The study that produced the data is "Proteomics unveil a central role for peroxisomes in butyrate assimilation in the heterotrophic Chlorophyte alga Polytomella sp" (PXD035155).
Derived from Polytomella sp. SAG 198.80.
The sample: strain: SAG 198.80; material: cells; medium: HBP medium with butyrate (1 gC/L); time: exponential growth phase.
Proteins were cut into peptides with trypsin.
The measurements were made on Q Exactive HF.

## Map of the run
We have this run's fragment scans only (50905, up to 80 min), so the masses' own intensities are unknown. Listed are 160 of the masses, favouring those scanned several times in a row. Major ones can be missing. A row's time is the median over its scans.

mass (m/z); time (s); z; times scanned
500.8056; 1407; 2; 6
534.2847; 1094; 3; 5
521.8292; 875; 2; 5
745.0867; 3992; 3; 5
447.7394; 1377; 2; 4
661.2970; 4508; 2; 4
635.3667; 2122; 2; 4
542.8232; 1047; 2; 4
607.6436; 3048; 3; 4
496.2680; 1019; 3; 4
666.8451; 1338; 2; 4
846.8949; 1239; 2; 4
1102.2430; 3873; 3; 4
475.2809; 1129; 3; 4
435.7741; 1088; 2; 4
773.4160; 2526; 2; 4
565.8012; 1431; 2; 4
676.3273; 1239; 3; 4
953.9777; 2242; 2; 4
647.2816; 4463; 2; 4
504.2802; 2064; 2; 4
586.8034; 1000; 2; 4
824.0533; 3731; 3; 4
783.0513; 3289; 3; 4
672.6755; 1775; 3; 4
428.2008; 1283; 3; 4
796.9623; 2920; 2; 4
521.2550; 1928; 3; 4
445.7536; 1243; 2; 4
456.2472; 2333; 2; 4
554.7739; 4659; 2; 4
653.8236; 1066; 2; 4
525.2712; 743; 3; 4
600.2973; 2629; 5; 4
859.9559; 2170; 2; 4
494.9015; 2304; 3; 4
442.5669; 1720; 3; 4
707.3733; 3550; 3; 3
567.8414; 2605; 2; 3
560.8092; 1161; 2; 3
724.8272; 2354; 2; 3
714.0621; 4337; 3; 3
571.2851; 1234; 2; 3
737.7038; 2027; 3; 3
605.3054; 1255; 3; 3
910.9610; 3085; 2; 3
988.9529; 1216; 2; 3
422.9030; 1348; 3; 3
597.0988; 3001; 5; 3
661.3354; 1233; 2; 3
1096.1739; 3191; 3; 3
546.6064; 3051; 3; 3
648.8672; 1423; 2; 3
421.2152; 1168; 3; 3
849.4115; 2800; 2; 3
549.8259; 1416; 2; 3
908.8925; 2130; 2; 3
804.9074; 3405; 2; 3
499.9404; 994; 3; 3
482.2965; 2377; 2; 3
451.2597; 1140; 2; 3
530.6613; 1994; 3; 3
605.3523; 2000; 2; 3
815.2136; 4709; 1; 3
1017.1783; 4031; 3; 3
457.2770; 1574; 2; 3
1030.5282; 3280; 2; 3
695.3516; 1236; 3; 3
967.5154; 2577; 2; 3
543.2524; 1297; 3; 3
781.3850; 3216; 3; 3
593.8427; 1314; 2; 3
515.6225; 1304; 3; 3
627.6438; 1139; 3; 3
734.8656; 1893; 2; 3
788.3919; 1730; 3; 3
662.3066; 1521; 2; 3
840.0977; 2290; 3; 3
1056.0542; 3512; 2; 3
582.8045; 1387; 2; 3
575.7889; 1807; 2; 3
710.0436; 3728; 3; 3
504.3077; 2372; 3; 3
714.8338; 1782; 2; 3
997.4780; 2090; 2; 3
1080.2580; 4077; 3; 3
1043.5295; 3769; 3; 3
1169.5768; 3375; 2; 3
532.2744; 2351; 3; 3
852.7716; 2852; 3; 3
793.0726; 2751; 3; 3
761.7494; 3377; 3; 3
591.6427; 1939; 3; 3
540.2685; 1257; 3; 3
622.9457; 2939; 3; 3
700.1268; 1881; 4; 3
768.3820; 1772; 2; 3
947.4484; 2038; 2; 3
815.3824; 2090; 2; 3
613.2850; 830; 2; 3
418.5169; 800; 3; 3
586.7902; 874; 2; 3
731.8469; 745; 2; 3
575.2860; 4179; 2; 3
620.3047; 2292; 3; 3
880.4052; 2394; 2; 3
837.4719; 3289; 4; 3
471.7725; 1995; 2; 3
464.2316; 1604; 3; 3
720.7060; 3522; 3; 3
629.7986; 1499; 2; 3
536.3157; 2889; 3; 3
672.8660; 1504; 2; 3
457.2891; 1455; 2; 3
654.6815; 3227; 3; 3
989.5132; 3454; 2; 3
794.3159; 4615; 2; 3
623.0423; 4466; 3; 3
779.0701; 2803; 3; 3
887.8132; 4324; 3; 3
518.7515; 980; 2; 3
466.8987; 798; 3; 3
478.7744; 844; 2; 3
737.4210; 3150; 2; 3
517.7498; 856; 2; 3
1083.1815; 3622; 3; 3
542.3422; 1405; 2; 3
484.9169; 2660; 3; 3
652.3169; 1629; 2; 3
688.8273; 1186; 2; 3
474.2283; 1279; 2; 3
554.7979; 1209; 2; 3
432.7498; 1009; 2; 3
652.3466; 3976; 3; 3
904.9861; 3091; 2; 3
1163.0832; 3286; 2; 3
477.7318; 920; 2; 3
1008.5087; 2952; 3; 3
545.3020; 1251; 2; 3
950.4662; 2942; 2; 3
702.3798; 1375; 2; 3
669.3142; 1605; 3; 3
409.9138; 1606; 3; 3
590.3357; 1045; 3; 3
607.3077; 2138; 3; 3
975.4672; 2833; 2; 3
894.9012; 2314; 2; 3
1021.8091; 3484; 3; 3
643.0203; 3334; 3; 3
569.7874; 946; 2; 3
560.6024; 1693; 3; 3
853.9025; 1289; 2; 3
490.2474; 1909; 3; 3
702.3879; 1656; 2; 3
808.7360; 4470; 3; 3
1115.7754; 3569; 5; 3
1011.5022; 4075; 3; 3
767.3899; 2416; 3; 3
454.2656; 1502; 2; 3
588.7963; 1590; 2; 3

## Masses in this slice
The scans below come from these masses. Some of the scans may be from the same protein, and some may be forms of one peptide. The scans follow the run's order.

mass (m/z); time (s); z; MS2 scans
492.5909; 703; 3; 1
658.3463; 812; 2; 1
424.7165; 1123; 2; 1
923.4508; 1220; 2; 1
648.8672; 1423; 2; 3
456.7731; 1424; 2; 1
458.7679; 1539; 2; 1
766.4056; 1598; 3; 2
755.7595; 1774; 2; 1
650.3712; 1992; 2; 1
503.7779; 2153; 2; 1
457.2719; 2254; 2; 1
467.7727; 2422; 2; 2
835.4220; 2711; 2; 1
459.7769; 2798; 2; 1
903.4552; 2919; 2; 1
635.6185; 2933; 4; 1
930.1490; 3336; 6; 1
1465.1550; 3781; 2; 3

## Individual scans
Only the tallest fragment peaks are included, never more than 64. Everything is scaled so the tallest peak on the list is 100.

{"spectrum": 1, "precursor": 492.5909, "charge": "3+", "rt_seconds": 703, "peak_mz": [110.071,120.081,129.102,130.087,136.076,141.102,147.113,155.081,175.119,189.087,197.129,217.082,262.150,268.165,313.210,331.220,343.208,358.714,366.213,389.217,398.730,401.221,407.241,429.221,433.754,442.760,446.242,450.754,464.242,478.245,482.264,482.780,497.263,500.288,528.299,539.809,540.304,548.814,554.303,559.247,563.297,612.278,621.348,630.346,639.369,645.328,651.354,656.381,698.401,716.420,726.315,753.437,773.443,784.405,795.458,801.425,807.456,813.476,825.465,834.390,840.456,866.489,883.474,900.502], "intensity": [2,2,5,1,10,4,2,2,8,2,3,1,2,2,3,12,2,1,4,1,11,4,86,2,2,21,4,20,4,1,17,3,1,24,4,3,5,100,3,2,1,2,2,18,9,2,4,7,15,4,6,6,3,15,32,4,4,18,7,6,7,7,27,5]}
Peak annotations:
- 175.119: y1
- 343.208: y3
- 801.425: y7
- 401.221: y7++
- 900.502: y8
- 450.754: y8++
- 500.288: y9++
- 548.814: y10++
- 366.213: y10+++
- 630.346: y11++
- 217.082: b2
- 784.405: y7-NH3
- 883.474: y8-NH3
- 539.809: y10-H2O++
- 540.304: y10-NH3++
- 189.087: a2
- 197.129: int(PV)
- 136.076: Imm-Y
Potential peptides:
* DTYPVVSSQRPAR (prob. 99%)
Source protein: Protein transport protein SEC23 (PPAR00522_LOCUS14094, A0A7S0V7B9, Polytomella parva)

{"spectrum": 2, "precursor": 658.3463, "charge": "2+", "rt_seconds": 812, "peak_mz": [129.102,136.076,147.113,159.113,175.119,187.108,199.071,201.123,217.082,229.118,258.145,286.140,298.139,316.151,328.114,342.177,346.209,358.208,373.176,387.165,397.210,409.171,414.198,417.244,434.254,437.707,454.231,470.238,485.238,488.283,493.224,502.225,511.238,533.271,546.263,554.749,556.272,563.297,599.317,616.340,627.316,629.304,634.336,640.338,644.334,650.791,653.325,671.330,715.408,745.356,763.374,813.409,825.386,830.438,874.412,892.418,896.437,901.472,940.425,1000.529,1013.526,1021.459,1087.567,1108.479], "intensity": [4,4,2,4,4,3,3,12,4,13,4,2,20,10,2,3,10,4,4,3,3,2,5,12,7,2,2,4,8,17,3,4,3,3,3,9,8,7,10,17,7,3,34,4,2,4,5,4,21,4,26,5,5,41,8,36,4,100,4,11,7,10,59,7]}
Peak annotations:
- 147.113: y1
- 346.209: y3
- 417.244: y4
- 488.283: y5
- 616.340: y6
- 715.408: y7
- 358.208: y7++
- 830.438: y8
- 901.472: y9
- 1000.529: y10
- 1087.567: y11
- 229.118: b2
- 316.151: b3
- 129.102: y1-H2O
- 258.145: y2-NH3
- 599.317: y6-NH3
- 813.409: y8-NH3
- 298.139: b3-H2O
- 397.210: b4-H2O
- 201.123: a2
- 159.113: int(SV-CO)
- 187.108: int(SV)
- 199.071: int(ES-H2O)
- 217.082: int(ES)
- 286.140: int(VAD)
- 342.177: int(QAAA)
- 414.198: int(ADVQ)
Potential peptides:
* VESVADVQAAAQK (prob. 99%)
Source protein: ATP-grasp domain-containing protein (PPAR00522_LOCUS8737, A0A7S0V287, Polytomella parva)

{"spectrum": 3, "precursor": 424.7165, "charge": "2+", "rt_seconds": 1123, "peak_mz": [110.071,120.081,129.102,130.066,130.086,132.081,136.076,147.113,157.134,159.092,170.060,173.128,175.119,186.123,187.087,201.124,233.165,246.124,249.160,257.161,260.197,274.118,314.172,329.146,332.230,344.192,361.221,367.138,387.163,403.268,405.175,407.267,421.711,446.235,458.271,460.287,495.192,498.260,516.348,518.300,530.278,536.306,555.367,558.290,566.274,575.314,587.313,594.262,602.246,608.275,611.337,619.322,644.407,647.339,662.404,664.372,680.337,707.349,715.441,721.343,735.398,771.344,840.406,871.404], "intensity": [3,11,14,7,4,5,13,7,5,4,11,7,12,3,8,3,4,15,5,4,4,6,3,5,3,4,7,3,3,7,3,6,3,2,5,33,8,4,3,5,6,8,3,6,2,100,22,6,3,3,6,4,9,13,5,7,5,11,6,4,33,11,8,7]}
Peak annotations:
- 175.119: y1
- 361.221: y3
- 460.287: y4
- 575.314: y5
- 274.118: b2
- 257.161: y2-NH3
- 344.192: y3-NH3
- 558.290: y5-NH3
- 246.124: a2
- 159.092: Imm-W
Potential peptides:
* SWDVSVR (prob. 90%)
Source protein: DUF7906 domain-containing protein (PPAR00522_LOCUS128, A0A7S0YD02, Polytomella parva)

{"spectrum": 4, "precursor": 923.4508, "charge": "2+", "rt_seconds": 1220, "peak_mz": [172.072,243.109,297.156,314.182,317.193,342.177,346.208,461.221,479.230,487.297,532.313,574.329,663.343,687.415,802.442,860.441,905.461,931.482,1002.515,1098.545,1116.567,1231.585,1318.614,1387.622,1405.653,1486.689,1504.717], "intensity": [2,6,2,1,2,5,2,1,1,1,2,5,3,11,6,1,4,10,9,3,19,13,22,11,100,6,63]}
Peak annotations:
- 317.193: y3
- 487.297: y5
- 574.329: y6
- 687.415: y7
- 802.442: y8
- 931.482: y9
- 1002.515: y10
- 1116.567: y11
- 1231.585: y12
- 1318.614: y13
- 1405.653: y14
- 1504.717: y15
- 172.072: b2
- 243.109: b3
- 342.177: b4
- 1098.545: y11-H2O
- 314.182: a4
Potential peptides:
* GNAVVSSDNAEDISAVAAR (prob. 99%)
Source protein: ATP-grasp domain-containing protein (PPAR00522_LOCUS8737, A0A7S0V287, Polytomella parva)

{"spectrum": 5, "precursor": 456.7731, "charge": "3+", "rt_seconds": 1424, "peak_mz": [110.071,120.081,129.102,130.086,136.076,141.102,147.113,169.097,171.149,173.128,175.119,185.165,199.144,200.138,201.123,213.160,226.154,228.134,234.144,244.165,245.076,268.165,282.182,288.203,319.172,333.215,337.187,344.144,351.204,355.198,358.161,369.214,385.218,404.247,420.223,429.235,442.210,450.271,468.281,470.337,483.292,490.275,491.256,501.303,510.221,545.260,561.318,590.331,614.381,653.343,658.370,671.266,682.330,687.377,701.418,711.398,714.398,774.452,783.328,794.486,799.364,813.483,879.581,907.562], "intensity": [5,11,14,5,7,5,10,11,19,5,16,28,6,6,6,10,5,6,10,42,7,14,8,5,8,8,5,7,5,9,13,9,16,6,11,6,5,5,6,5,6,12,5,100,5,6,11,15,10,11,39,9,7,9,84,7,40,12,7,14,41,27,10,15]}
Peak annotations: no ion series assigned
Potential peptides: none found

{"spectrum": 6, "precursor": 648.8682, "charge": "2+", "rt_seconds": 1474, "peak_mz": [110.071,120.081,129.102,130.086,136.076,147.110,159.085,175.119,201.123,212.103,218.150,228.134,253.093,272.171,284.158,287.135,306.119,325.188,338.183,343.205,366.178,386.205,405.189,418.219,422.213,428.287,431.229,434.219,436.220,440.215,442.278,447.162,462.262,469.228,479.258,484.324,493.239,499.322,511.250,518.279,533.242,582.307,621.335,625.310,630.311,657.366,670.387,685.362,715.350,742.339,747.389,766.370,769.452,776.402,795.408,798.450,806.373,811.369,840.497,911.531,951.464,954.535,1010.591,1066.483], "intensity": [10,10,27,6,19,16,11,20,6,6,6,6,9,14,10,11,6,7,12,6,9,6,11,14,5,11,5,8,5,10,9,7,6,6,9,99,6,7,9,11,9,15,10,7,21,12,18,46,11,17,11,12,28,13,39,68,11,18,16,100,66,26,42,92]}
Peak annotations:
- 175.119: y1
- 272.171: y2
- 343.205: y3
- 442.278: y4
- 685.362: y6
- 798.450: y7
- 911.531: y8
- 1010.591: y9
- 287.135: b3
- 386.205: b4
- 954.535: b9
Potential peptides:
* TGQVLLNEVAPR (prob. 99%)
Source protein: ATP-grasp domain-containing protein (PPAR00522_LOCUS8737, A0A7S0V287, Polytomella parva)

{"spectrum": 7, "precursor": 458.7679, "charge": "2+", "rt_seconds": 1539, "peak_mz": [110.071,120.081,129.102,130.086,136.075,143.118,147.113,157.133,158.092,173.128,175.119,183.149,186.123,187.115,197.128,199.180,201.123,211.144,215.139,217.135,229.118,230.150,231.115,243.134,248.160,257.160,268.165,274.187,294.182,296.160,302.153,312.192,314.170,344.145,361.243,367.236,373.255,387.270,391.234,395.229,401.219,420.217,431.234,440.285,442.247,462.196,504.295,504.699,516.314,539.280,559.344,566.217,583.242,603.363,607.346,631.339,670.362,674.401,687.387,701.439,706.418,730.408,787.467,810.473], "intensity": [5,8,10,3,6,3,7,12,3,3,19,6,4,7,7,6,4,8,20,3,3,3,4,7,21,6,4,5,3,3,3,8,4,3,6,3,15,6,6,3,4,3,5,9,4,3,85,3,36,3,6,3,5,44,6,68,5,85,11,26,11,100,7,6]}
Peak annotations:
- 175.119: y1
- 274.187: y2
- 373.255: y3
- 504.295: y4
- 603.363: y5
- 674.401: y6
- 243.134: b2
- 314.170: b3
- 158.092: y1-NH3
- 257.160: y2-NH3
- 296.160: b3-H2O
- 395.229: b4-H2O
- 215.139: a2
- 302.153: int(AVM)
- 401.219: int(AVMV)
Potential peptides:
* ELAVMVVR (prob. 99%)
Source protein: ATP-grasp domain-containing protein (PPAR00522_LOCUS8737, A0A7S0V287, Polytomella parva)

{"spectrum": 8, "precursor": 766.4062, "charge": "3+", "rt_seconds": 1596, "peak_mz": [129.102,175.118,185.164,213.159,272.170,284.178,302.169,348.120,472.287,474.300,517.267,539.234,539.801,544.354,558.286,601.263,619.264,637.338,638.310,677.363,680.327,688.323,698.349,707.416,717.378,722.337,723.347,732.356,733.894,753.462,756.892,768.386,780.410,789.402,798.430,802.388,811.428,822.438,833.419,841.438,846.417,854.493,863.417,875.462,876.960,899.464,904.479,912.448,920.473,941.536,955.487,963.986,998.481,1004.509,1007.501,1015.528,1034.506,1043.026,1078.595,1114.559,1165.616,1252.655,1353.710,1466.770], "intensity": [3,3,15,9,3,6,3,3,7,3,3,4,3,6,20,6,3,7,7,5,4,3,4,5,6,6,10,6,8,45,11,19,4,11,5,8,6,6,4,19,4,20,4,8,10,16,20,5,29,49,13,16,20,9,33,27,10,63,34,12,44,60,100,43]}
Peak annotations:
- 175.118: y1
- 272.170: y2
- 472.287: y4
- 753.462: y7
- 854.493: y8
- 941.536: y9
- 1078.595: y10
- 539.801: y10++
- 1165.616: y11
- 1252.655: y12
- 1353.710: y13
- 677.363: y13++
- 1466.770: y14
- 733.894: y14++
- 841.438: y16++
- 876.960: y17++
- 920.473: y18++
- 963.986: y19++
- 1007.501: y20++
- 1043.026: y21++
- 213.159: b2
- 284.178: y5-H2O++
- 789.402: y15-NH3++
- 955.487: y19-NH3++
- 1034.506: y21-NH3++
- 1114.559: b12-H2O
- 904.479: b19-H2O++
- 1004.509: b21-H2O++
- 185.164: a2
- 302.169: int(LTS)
Potential peptides:
* LVASSSASQLTSSHSTPALSLPR (prob. 99%)
Source protein: DUF7906 domain-containing protein (PPAR00522_LOCUS128, A0A7S0YD02, Polytomella parva)

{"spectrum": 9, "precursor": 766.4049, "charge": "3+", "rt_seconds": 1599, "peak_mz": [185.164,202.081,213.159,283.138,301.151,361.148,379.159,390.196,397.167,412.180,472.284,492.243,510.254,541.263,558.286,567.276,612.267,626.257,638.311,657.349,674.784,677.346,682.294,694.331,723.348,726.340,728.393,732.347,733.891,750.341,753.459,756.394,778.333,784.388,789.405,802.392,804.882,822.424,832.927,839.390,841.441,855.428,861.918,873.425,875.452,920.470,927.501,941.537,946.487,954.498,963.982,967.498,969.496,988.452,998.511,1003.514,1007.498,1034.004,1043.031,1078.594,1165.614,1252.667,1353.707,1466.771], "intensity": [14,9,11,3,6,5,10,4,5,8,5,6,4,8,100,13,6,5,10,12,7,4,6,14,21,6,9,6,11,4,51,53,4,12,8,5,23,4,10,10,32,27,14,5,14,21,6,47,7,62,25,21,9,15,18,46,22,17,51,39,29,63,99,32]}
The same precursor as scan 8 and at about the same time. The peaks in common include that scan's y13, y14, y14++, y16++, y18++, y19++, y20++ and y21++.
Peak annotations:
- 472.284: y4
- 753.459: y7
- 941.537: y9
- 1078.594: y10
- 1165.614: y11
- 1252.667: y12
- 1353.707: y13
- 677.346: y13++
- 1466.771: y14
- 733.891: y14++
- 841.441: y16++
- 920.470: y18++
- 963.982: y19++
- 1007.498: y20++
- 1043.031: y21++
- 213.159: b2
- 789.405: y15-NH3++
- 832.927: y16-NH3++
- 998.511: y20-H2O++
- 1034.004: y21-H2O++
- 185.164: a2
Potential peptides:
* LVASSSASQLTSSHSTPALSLPR (prob. 99%)
Source protein: DUF7906 domain-containing protein (PPAR00522_LOCUS128, A0A7S0YD02, Polytomella parva)

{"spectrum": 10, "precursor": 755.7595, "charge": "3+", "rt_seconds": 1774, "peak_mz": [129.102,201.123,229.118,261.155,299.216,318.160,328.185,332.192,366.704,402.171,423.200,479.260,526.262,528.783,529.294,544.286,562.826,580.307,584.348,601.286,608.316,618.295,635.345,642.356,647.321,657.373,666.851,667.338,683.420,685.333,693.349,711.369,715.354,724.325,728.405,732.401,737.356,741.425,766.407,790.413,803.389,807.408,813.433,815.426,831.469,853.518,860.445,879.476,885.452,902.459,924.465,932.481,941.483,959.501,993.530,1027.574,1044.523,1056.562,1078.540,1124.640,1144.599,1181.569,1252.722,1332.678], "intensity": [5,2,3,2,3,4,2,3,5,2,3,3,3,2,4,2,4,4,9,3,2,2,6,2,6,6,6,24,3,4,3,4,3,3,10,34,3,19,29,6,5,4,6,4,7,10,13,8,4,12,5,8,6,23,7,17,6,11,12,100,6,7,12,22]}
Peak annotations:
- 635.345: y5
- 732.401: y6
- 366.704: y6++
- 831.469: y7
- 1124.640: y10
- 562.826: y10++
- 229.118: b2
- 328.185: b3
- 201.123: a2
Potential peptides:
* LDVAGGEELKKPPVVPPLYSR at M+1 (prob. 90%)
Source protein: 50S ribosomal protein L22, chloroplastic (PPAR00522_LOCUS13669, A0A7S0V2L0, Polytomella parva)

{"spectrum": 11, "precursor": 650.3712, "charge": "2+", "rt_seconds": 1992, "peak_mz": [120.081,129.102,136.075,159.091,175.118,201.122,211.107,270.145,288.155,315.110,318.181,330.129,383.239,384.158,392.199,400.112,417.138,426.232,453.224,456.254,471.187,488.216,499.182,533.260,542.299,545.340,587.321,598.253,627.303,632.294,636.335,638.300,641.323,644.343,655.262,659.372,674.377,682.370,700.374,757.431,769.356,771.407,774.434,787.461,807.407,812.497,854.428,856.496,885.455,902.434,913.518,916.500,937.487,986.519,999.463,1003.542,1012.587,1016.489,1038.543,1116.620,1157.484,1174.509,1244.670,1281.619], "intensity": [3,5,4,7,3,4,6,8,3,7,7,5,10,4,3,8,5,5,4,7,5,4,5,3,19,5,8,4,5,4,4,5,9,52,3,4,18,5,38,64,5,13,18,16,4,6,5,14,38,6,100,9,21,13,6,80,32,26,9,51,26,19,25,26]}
Peak annotations:
- 175.118: y1
- 587.321: y6
- 644.343: y7
- 757.431: y8
- 856.496: y9
- 913.518: y10
- 1012.587: y11
- 288.155: b3
- 456.254: y4-NH3
- 270.145: b3-H2O
- 426.232: b5-H2O
Potential peptides:
* SSIVGVLGGGQLGR (prob. 98%)
Source protein: ATP-grasp domain-containing protein (PPAR00522_LOCUS8737, A0A7S0V287, Polytomella parva)

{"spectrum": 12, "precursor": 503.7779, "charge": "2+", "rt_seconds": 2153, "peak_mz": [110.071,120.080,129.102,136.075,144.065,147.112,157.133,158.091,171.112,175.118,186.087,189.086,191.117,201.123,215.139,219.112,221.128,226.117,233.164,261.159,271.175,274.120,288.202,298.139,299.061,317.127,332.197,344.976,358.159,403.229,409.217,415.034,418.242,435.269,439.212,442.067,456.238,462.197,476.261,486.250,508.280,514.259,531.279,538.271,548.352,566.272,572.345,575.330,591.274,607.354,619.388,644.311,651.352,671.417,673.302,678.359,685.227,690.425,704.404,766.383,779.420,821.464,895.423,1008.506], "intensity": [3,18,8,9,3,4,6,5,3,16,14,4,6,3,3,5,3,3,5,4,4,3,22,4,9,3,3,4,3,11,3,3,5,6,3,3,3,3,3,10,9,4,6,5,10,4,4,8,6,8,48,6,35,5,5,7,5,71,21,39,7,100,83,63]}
Peak annotations:
- 175.118: y1
- 288.202: y2
- 435.269: y3
- 548.352: y4
- 619.388: y5
- 690.425: y6
- 821.464: y7
- 186.087: b2
- 317.127: b3
- 271.175: y2-NH3
- 418.242: y3-NH3
- 158.091: a2
- 233.164: int(LF-CO)
- 261.159: int(LF)
- 274.120: int(MAA)
- 332.197: int(ALF)
- 403.229: int(AALF)
- 120.080: Imm-F
Potential peptides:
* GQMAALFLR (prob. 99%)
Source protein: pantothenate kinase (PPAR00522_LOCUS17333, A0A7S0VFF7, Polytomella parva)

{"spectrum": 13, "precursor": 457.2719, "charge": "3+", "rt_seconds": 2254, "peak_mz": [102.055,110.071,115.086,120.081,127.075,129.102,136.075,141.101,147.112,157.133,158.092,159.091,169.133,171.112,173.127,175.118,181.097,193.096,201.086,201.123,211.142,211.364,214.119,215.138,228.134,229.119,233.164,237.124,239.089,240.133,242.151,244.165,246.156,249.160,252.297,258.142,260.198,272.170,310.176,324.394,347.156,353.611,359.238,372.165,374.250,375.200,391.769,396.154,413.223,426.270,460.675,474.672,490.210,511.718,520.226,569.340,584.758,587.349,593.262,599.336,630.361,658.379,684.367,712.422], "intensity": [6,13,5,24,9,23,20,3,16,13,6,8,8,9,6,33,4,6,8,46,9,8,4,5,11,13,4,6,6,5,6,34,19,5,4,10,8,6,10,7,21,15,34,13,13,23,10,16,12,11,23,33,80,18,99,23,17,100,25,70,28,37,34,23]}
Peak annotations:
- 175.118: y1
- 246.156: y2
- 359.238: y3
- 587.349: y5
- 599.336: b5
- 712.422: b6
- 158.092: y1-NH3
- 569.340: y5-H2O
- 102.055: Imm-E
Potential peptides:
* KLVEELAEVIAR (prob. 99%)
Source protein: DUF7906 domain-containing protein (PPAR00522_LOCUS128, A0A7S0YD02, Polytomella parva)

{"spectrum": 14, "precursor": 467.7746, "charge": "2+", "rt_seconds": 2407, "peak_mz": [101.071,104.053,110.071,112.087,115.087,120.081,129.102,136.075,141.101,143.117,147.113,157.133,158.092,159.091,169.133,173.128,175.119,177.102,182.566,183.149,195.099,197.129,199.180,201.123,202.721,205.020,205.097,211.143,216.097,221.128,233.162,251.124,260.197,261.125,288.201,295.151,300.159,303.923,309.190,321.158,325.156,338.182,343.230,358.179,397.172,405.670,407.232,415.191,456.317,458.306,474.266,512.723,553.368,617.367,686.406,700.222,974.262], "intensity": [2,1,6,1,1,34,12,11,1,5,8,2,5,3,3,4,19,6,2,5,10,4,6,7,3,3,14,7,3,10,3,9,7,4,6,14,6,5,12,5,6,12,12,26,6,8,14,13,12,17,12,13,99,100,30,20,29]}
Peak annotations:
- 147.113: y1
- 260.197: y2
- 407.232: y3
- 617.367: y5
- 309.190: y5++
- 205.097: b2
- 129.102: y1-H2O
- 456.317: y4-CH4SO
- 553.368: y5-CH4SO
- 177.102: a2
- 358.179: int(PLM[Oxidation])
- 104.053: Imm-M
- 120.081: Imm-F
Potential peptides:
* FGLPLM[Oxidation]LK (prob. 98%)
Source protein: ATP-grasp domain-containing protein (PPAR00522_LOCUS8737, A0A7S0V287, Polytomella parva)

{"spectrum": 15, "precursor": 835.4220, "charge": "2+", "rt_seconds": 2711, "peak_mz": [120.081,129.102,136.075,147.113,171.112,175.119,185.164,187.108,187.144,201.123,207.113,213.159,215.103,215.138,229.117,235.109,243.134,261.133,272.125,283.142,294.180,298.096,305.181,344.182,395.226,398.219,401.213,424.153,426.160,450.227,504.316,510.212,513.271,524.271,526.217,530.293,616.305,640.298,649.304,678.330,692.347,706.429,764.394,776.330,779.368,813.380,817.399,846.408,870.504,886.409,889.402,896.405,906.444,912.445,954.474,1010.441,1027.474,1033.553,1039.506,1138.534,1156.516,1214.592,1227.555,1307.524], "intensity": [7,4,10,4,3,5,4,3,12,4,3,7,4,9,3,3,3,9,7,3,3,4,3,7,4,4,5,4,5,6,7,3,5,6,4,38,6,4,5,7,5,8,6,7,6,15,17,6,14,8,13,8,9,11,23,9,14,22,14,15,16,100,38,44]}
Peak annotations:
- 147.113: y1
- 305.181: y3
- 530.293: y5
- 870.504: y8
- 215.103: b2
- 272.125: b3
- 129.102: y1-H2O
- 201.123: y2-NH3
- 513.271: y5-NH3
- 187.108: a2
- 120.081: Imm-F
- 136.075: Imm-Y
Potential peptides:
* DVGMSFYLNIPQSAK (prob. 85%)
Source protein: 50S ribosomal protein L22, chloroplastic (PPAR00522_LOCUS13669, A0A7S0V2L0, Polytomella parva)

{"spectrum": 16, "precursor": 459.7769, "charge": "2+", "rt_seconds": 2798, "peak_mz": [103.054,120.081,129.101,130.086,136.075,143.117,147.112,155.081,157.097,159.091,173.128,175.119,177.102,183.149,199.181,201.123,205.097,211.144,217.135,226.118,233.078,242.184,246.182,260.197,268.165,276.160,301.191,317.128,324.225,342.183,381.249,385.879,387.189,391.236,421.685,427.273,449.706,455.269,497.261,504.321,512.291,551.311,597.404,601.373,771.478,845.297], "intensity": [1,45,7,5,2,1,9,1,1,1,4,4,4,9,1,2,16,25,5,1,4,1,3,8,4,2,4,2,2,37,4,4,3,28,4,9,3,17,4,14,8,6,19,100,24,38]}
Relative to scan 14, the neutral mass is about 16.00 Da lighter. Recurring here: that scan's b2, y1 and y2. Moved by the same mass, divided by the ion's charge: scan 14's y3 to 391.236, y5 to 601.373, y5++ to 301.191.
Peak annotations:
- 147.112: y1
- 260.197: y2
- 391.236: y3
- 504.321: y4
- 601.373: y5
- 301.191: y5++
- 771.478: y7
- 205.097: b2
- 129.101: y1-H2O
- 130.086: y1-NH3
- 242.184: y2-H2O
- 177.102: a2
- 183.149: int(LP-CO)
- 211.144: int(LP)
- 268.165: int(GLP)
- 324.225: int(LPL)
- 342.183: int(PLM)
- 381.249: int(GLPL)
- 455.269: int(LPLM)
- 120.081: Imm-F
Potential peptides:
* FGLPLMLK (prob. 99%)
Source protein: ATP-grasp domain-containing protein (PPAR00522_LOCUS8737, A0A7S0V287, Polytomella parva)

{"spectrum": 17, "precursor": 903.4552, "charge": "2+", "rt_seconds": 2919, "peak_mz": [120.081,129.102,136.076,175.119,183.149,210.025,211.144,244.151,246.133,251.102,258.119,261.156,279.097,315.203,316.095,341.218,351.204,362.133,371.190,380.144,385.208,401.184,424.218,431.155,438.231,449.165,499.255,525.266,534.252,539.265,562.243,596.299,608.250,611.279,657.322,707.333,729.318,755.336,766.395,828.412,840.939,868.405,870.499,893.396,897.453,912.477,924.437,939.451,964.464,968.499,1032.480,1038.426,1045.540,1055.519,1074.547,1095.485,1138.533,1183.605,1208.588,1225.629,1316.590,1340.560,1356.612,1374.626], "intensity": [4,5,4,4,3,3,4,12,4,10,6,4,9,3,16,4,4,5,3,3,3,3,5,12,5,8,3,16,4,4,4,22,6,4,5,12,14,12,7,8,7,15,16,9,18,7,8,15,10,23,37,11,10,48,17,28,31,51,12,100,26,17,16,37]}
Peak annotations:
- 351.204: y3
- 438.231: y4
- 525.266: y5
- 596.299: y6
- 897.453: y9
- 968.499: y10
- 1055.519: y11
- 1225.629: y13
- 279.097: b2
- 380.144: b3
- 129.102: y1-H2O
- 1208.588: y13-NH3
- 362.133: b3-H2O
- 449.165: b4-H2O
- 562.243: b5-H2O
- 251.102: a2
- 120.081: Imm-F
- 136.076: Imm-Y
Potential peptides:
* DYTSIGLSASTIASSFGK at M+1 (prob. 99%)
Source protein: pantothenate kinase (PPAR00522_LOCUS17333, A0A7S0VFF7, Polytomella parva)

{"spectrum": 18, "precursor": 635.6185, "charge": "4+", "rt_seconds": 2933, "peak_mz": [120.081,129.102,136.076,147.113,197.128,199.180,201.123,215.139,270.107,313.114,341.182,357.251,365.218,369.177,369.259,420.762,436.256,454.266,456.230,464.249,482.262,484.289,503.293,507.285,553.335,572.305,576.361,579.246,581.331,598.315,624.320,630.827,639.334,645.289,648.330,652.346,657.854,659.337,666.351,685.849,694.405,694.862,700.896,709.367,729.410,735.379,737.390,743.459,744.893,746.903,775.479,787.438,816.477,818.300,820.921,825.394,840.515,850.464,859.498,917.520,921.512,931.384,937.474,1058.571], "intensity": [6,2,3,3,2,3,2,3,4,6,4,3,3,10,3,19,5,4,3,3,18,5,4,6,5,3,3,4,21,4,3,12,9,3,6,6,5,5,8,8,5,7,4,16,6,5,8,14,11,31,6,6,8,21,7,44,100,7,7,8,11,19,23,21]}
Peak annotations: no ion series assigned
Potential peptides: no peptide assigned

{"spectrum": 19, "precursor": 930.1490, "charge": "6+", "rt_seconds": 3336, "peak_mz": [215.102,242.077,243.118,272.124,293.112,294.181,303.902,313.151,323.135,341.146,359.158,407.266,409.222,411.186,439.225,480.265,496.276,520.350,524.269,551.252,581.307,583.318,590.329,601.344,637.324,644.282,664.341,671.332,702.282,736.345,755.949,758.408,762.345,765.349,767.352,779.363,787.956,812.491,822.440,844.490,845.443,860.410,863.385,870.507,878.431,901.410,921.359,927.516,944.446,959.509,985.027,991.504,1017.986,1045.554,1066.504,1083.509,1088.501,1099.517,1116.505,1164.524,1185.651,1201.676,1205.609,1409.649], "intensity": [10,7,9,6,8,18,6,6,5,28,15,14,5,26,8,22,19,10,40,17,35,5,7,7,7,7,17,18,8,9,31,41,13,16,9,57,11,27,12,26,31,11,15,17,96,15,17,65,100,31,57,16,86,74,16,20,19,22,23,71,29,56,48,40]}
Peak annotations: no ion series assigned
Potential peptides: no peptide assigned

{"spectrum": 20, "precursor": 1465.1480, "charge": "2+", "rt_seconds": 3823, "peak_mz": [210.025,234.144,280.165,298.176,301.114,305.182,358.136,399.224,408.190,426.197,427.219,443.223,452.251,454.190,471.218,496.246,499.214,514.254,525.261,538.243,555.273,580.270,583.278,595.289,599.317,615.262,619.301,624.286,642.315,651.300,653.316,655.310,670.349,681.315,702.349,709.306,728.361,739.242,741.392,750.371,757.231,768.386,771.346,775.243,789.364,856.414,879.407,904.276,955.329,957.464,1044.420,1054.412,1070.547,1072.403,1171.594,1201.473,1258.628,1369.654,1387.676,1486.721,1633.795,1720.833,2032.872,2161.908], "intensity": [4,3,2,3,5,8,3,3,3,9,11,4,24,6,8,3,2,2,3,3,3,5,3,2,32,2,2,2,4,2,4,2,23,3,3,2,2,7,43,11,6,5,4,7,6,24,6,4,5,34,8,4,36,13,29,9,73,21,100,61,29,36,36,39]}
Peak annotations: no ion series assigned
Potential peptides: not identified

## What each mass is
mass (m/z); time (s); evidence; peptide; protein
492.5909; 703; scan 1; DTYPVVSSQRPAR; Protein transport protein SEC23 (A0A7S0V7B9)
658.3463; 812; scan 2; VESVADVQAAAQK; ATP-grasp domain-containing protein (A0A7S0V287)
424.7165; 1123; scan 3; SWDVSVR; DUF7906 domain-containing protein (A0A7S0YD02)
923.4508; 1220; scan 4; GNAVVSSDNAEDISAVAAR; ATP-grasp domain-containing protein (A0A7S0V287)
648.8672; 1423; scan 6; TGQVLLNEVAPR; ATP-grasp domain-containing protein (A0A7S0V287)
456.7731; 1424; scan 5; unknown; -
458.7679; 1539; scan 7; ELAVMVVR; ATP-grasp domain-containing protein (A0A7S0V287)
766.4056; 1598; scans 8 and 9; LVASSSASQLTSSHSTPALSLPR; DUF7906 domain-containing protein (A0A7S0YD02)
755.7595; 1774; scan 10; LDVAGGEELKKPPVVPPLYSR at M+1; 50S ribosomal protein L22, chloroplastic (A0A7S0V2L0)
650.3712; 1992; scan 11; SSIVGVLGGGQLGR; ATP-grasp domain-containing protein (A0A7S0V287)
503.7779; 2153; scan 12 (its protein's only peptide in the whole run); GQMAALFLR; pantothenate kinase (A0A7S0VFF7) (rests on one peptide)
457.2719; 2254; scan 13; KLVEELAEVIAR; DUF7906 domain-containing protein (A0A7S0YD02)
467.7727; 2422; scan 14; FGLPLM[Oxidation]LK; ATP-grasp domain-containing protein (A0A7S0V287)
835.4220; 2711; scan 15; DVGMSFYLNIPQSAK; 50S ribosomal protein L22, chloroplastic (A0A7S0V2L0)
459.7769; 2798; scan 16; FGLPLMLK; ATP-grasp domain-containing protein (A0A7S0V287)
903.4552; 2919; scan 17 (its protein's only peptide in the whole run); DYTSIGLSASTIASSFGK at M+1; pantothenate kinase (A0A7S0VFF7) (rests on one peptide)
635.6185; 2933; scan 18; unknown; -
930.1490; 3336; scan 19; unknown; -
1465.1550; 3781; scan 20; unknown; -

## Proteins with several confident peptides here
- Scans 2, 4, 6, 7, 11, 14 and 16: 6 peptides of ATP-grasp domain-containing protein (PPAR00522_LOCUS8737, A0A7S0V287, Polytomella parva). These scans cover residues 81-94, 203-223, 233-251, 270-277 and 341-352 of its 400 residues.
- Scans 3, 8, 9 and 13: 3 peptides of DUF7906 domain-containing protein (PPAR00522_LOCUS128, A0A7S0YD02, Polytomella parva). These scans cover residues 46-57, 562-568 and 590-612 of its 906 residues.
- Scans 10 and 15: 2 peptides of 50S ribosomal protein L22, chloroplastic (PPAR00522_LOCUS13669, A0A7S0V2L0, Polytomella parva). These scans cover residues 84-104 and 143-157 of its 284 residues.
- Scans 12 and 17: 2 peptides of pantothenate kinase (PPAR00522_LOCUS17333, A0A7S0VFF7, Polytomella parva). These scans cover residues 276-293 and 365-373 of its 421 residues.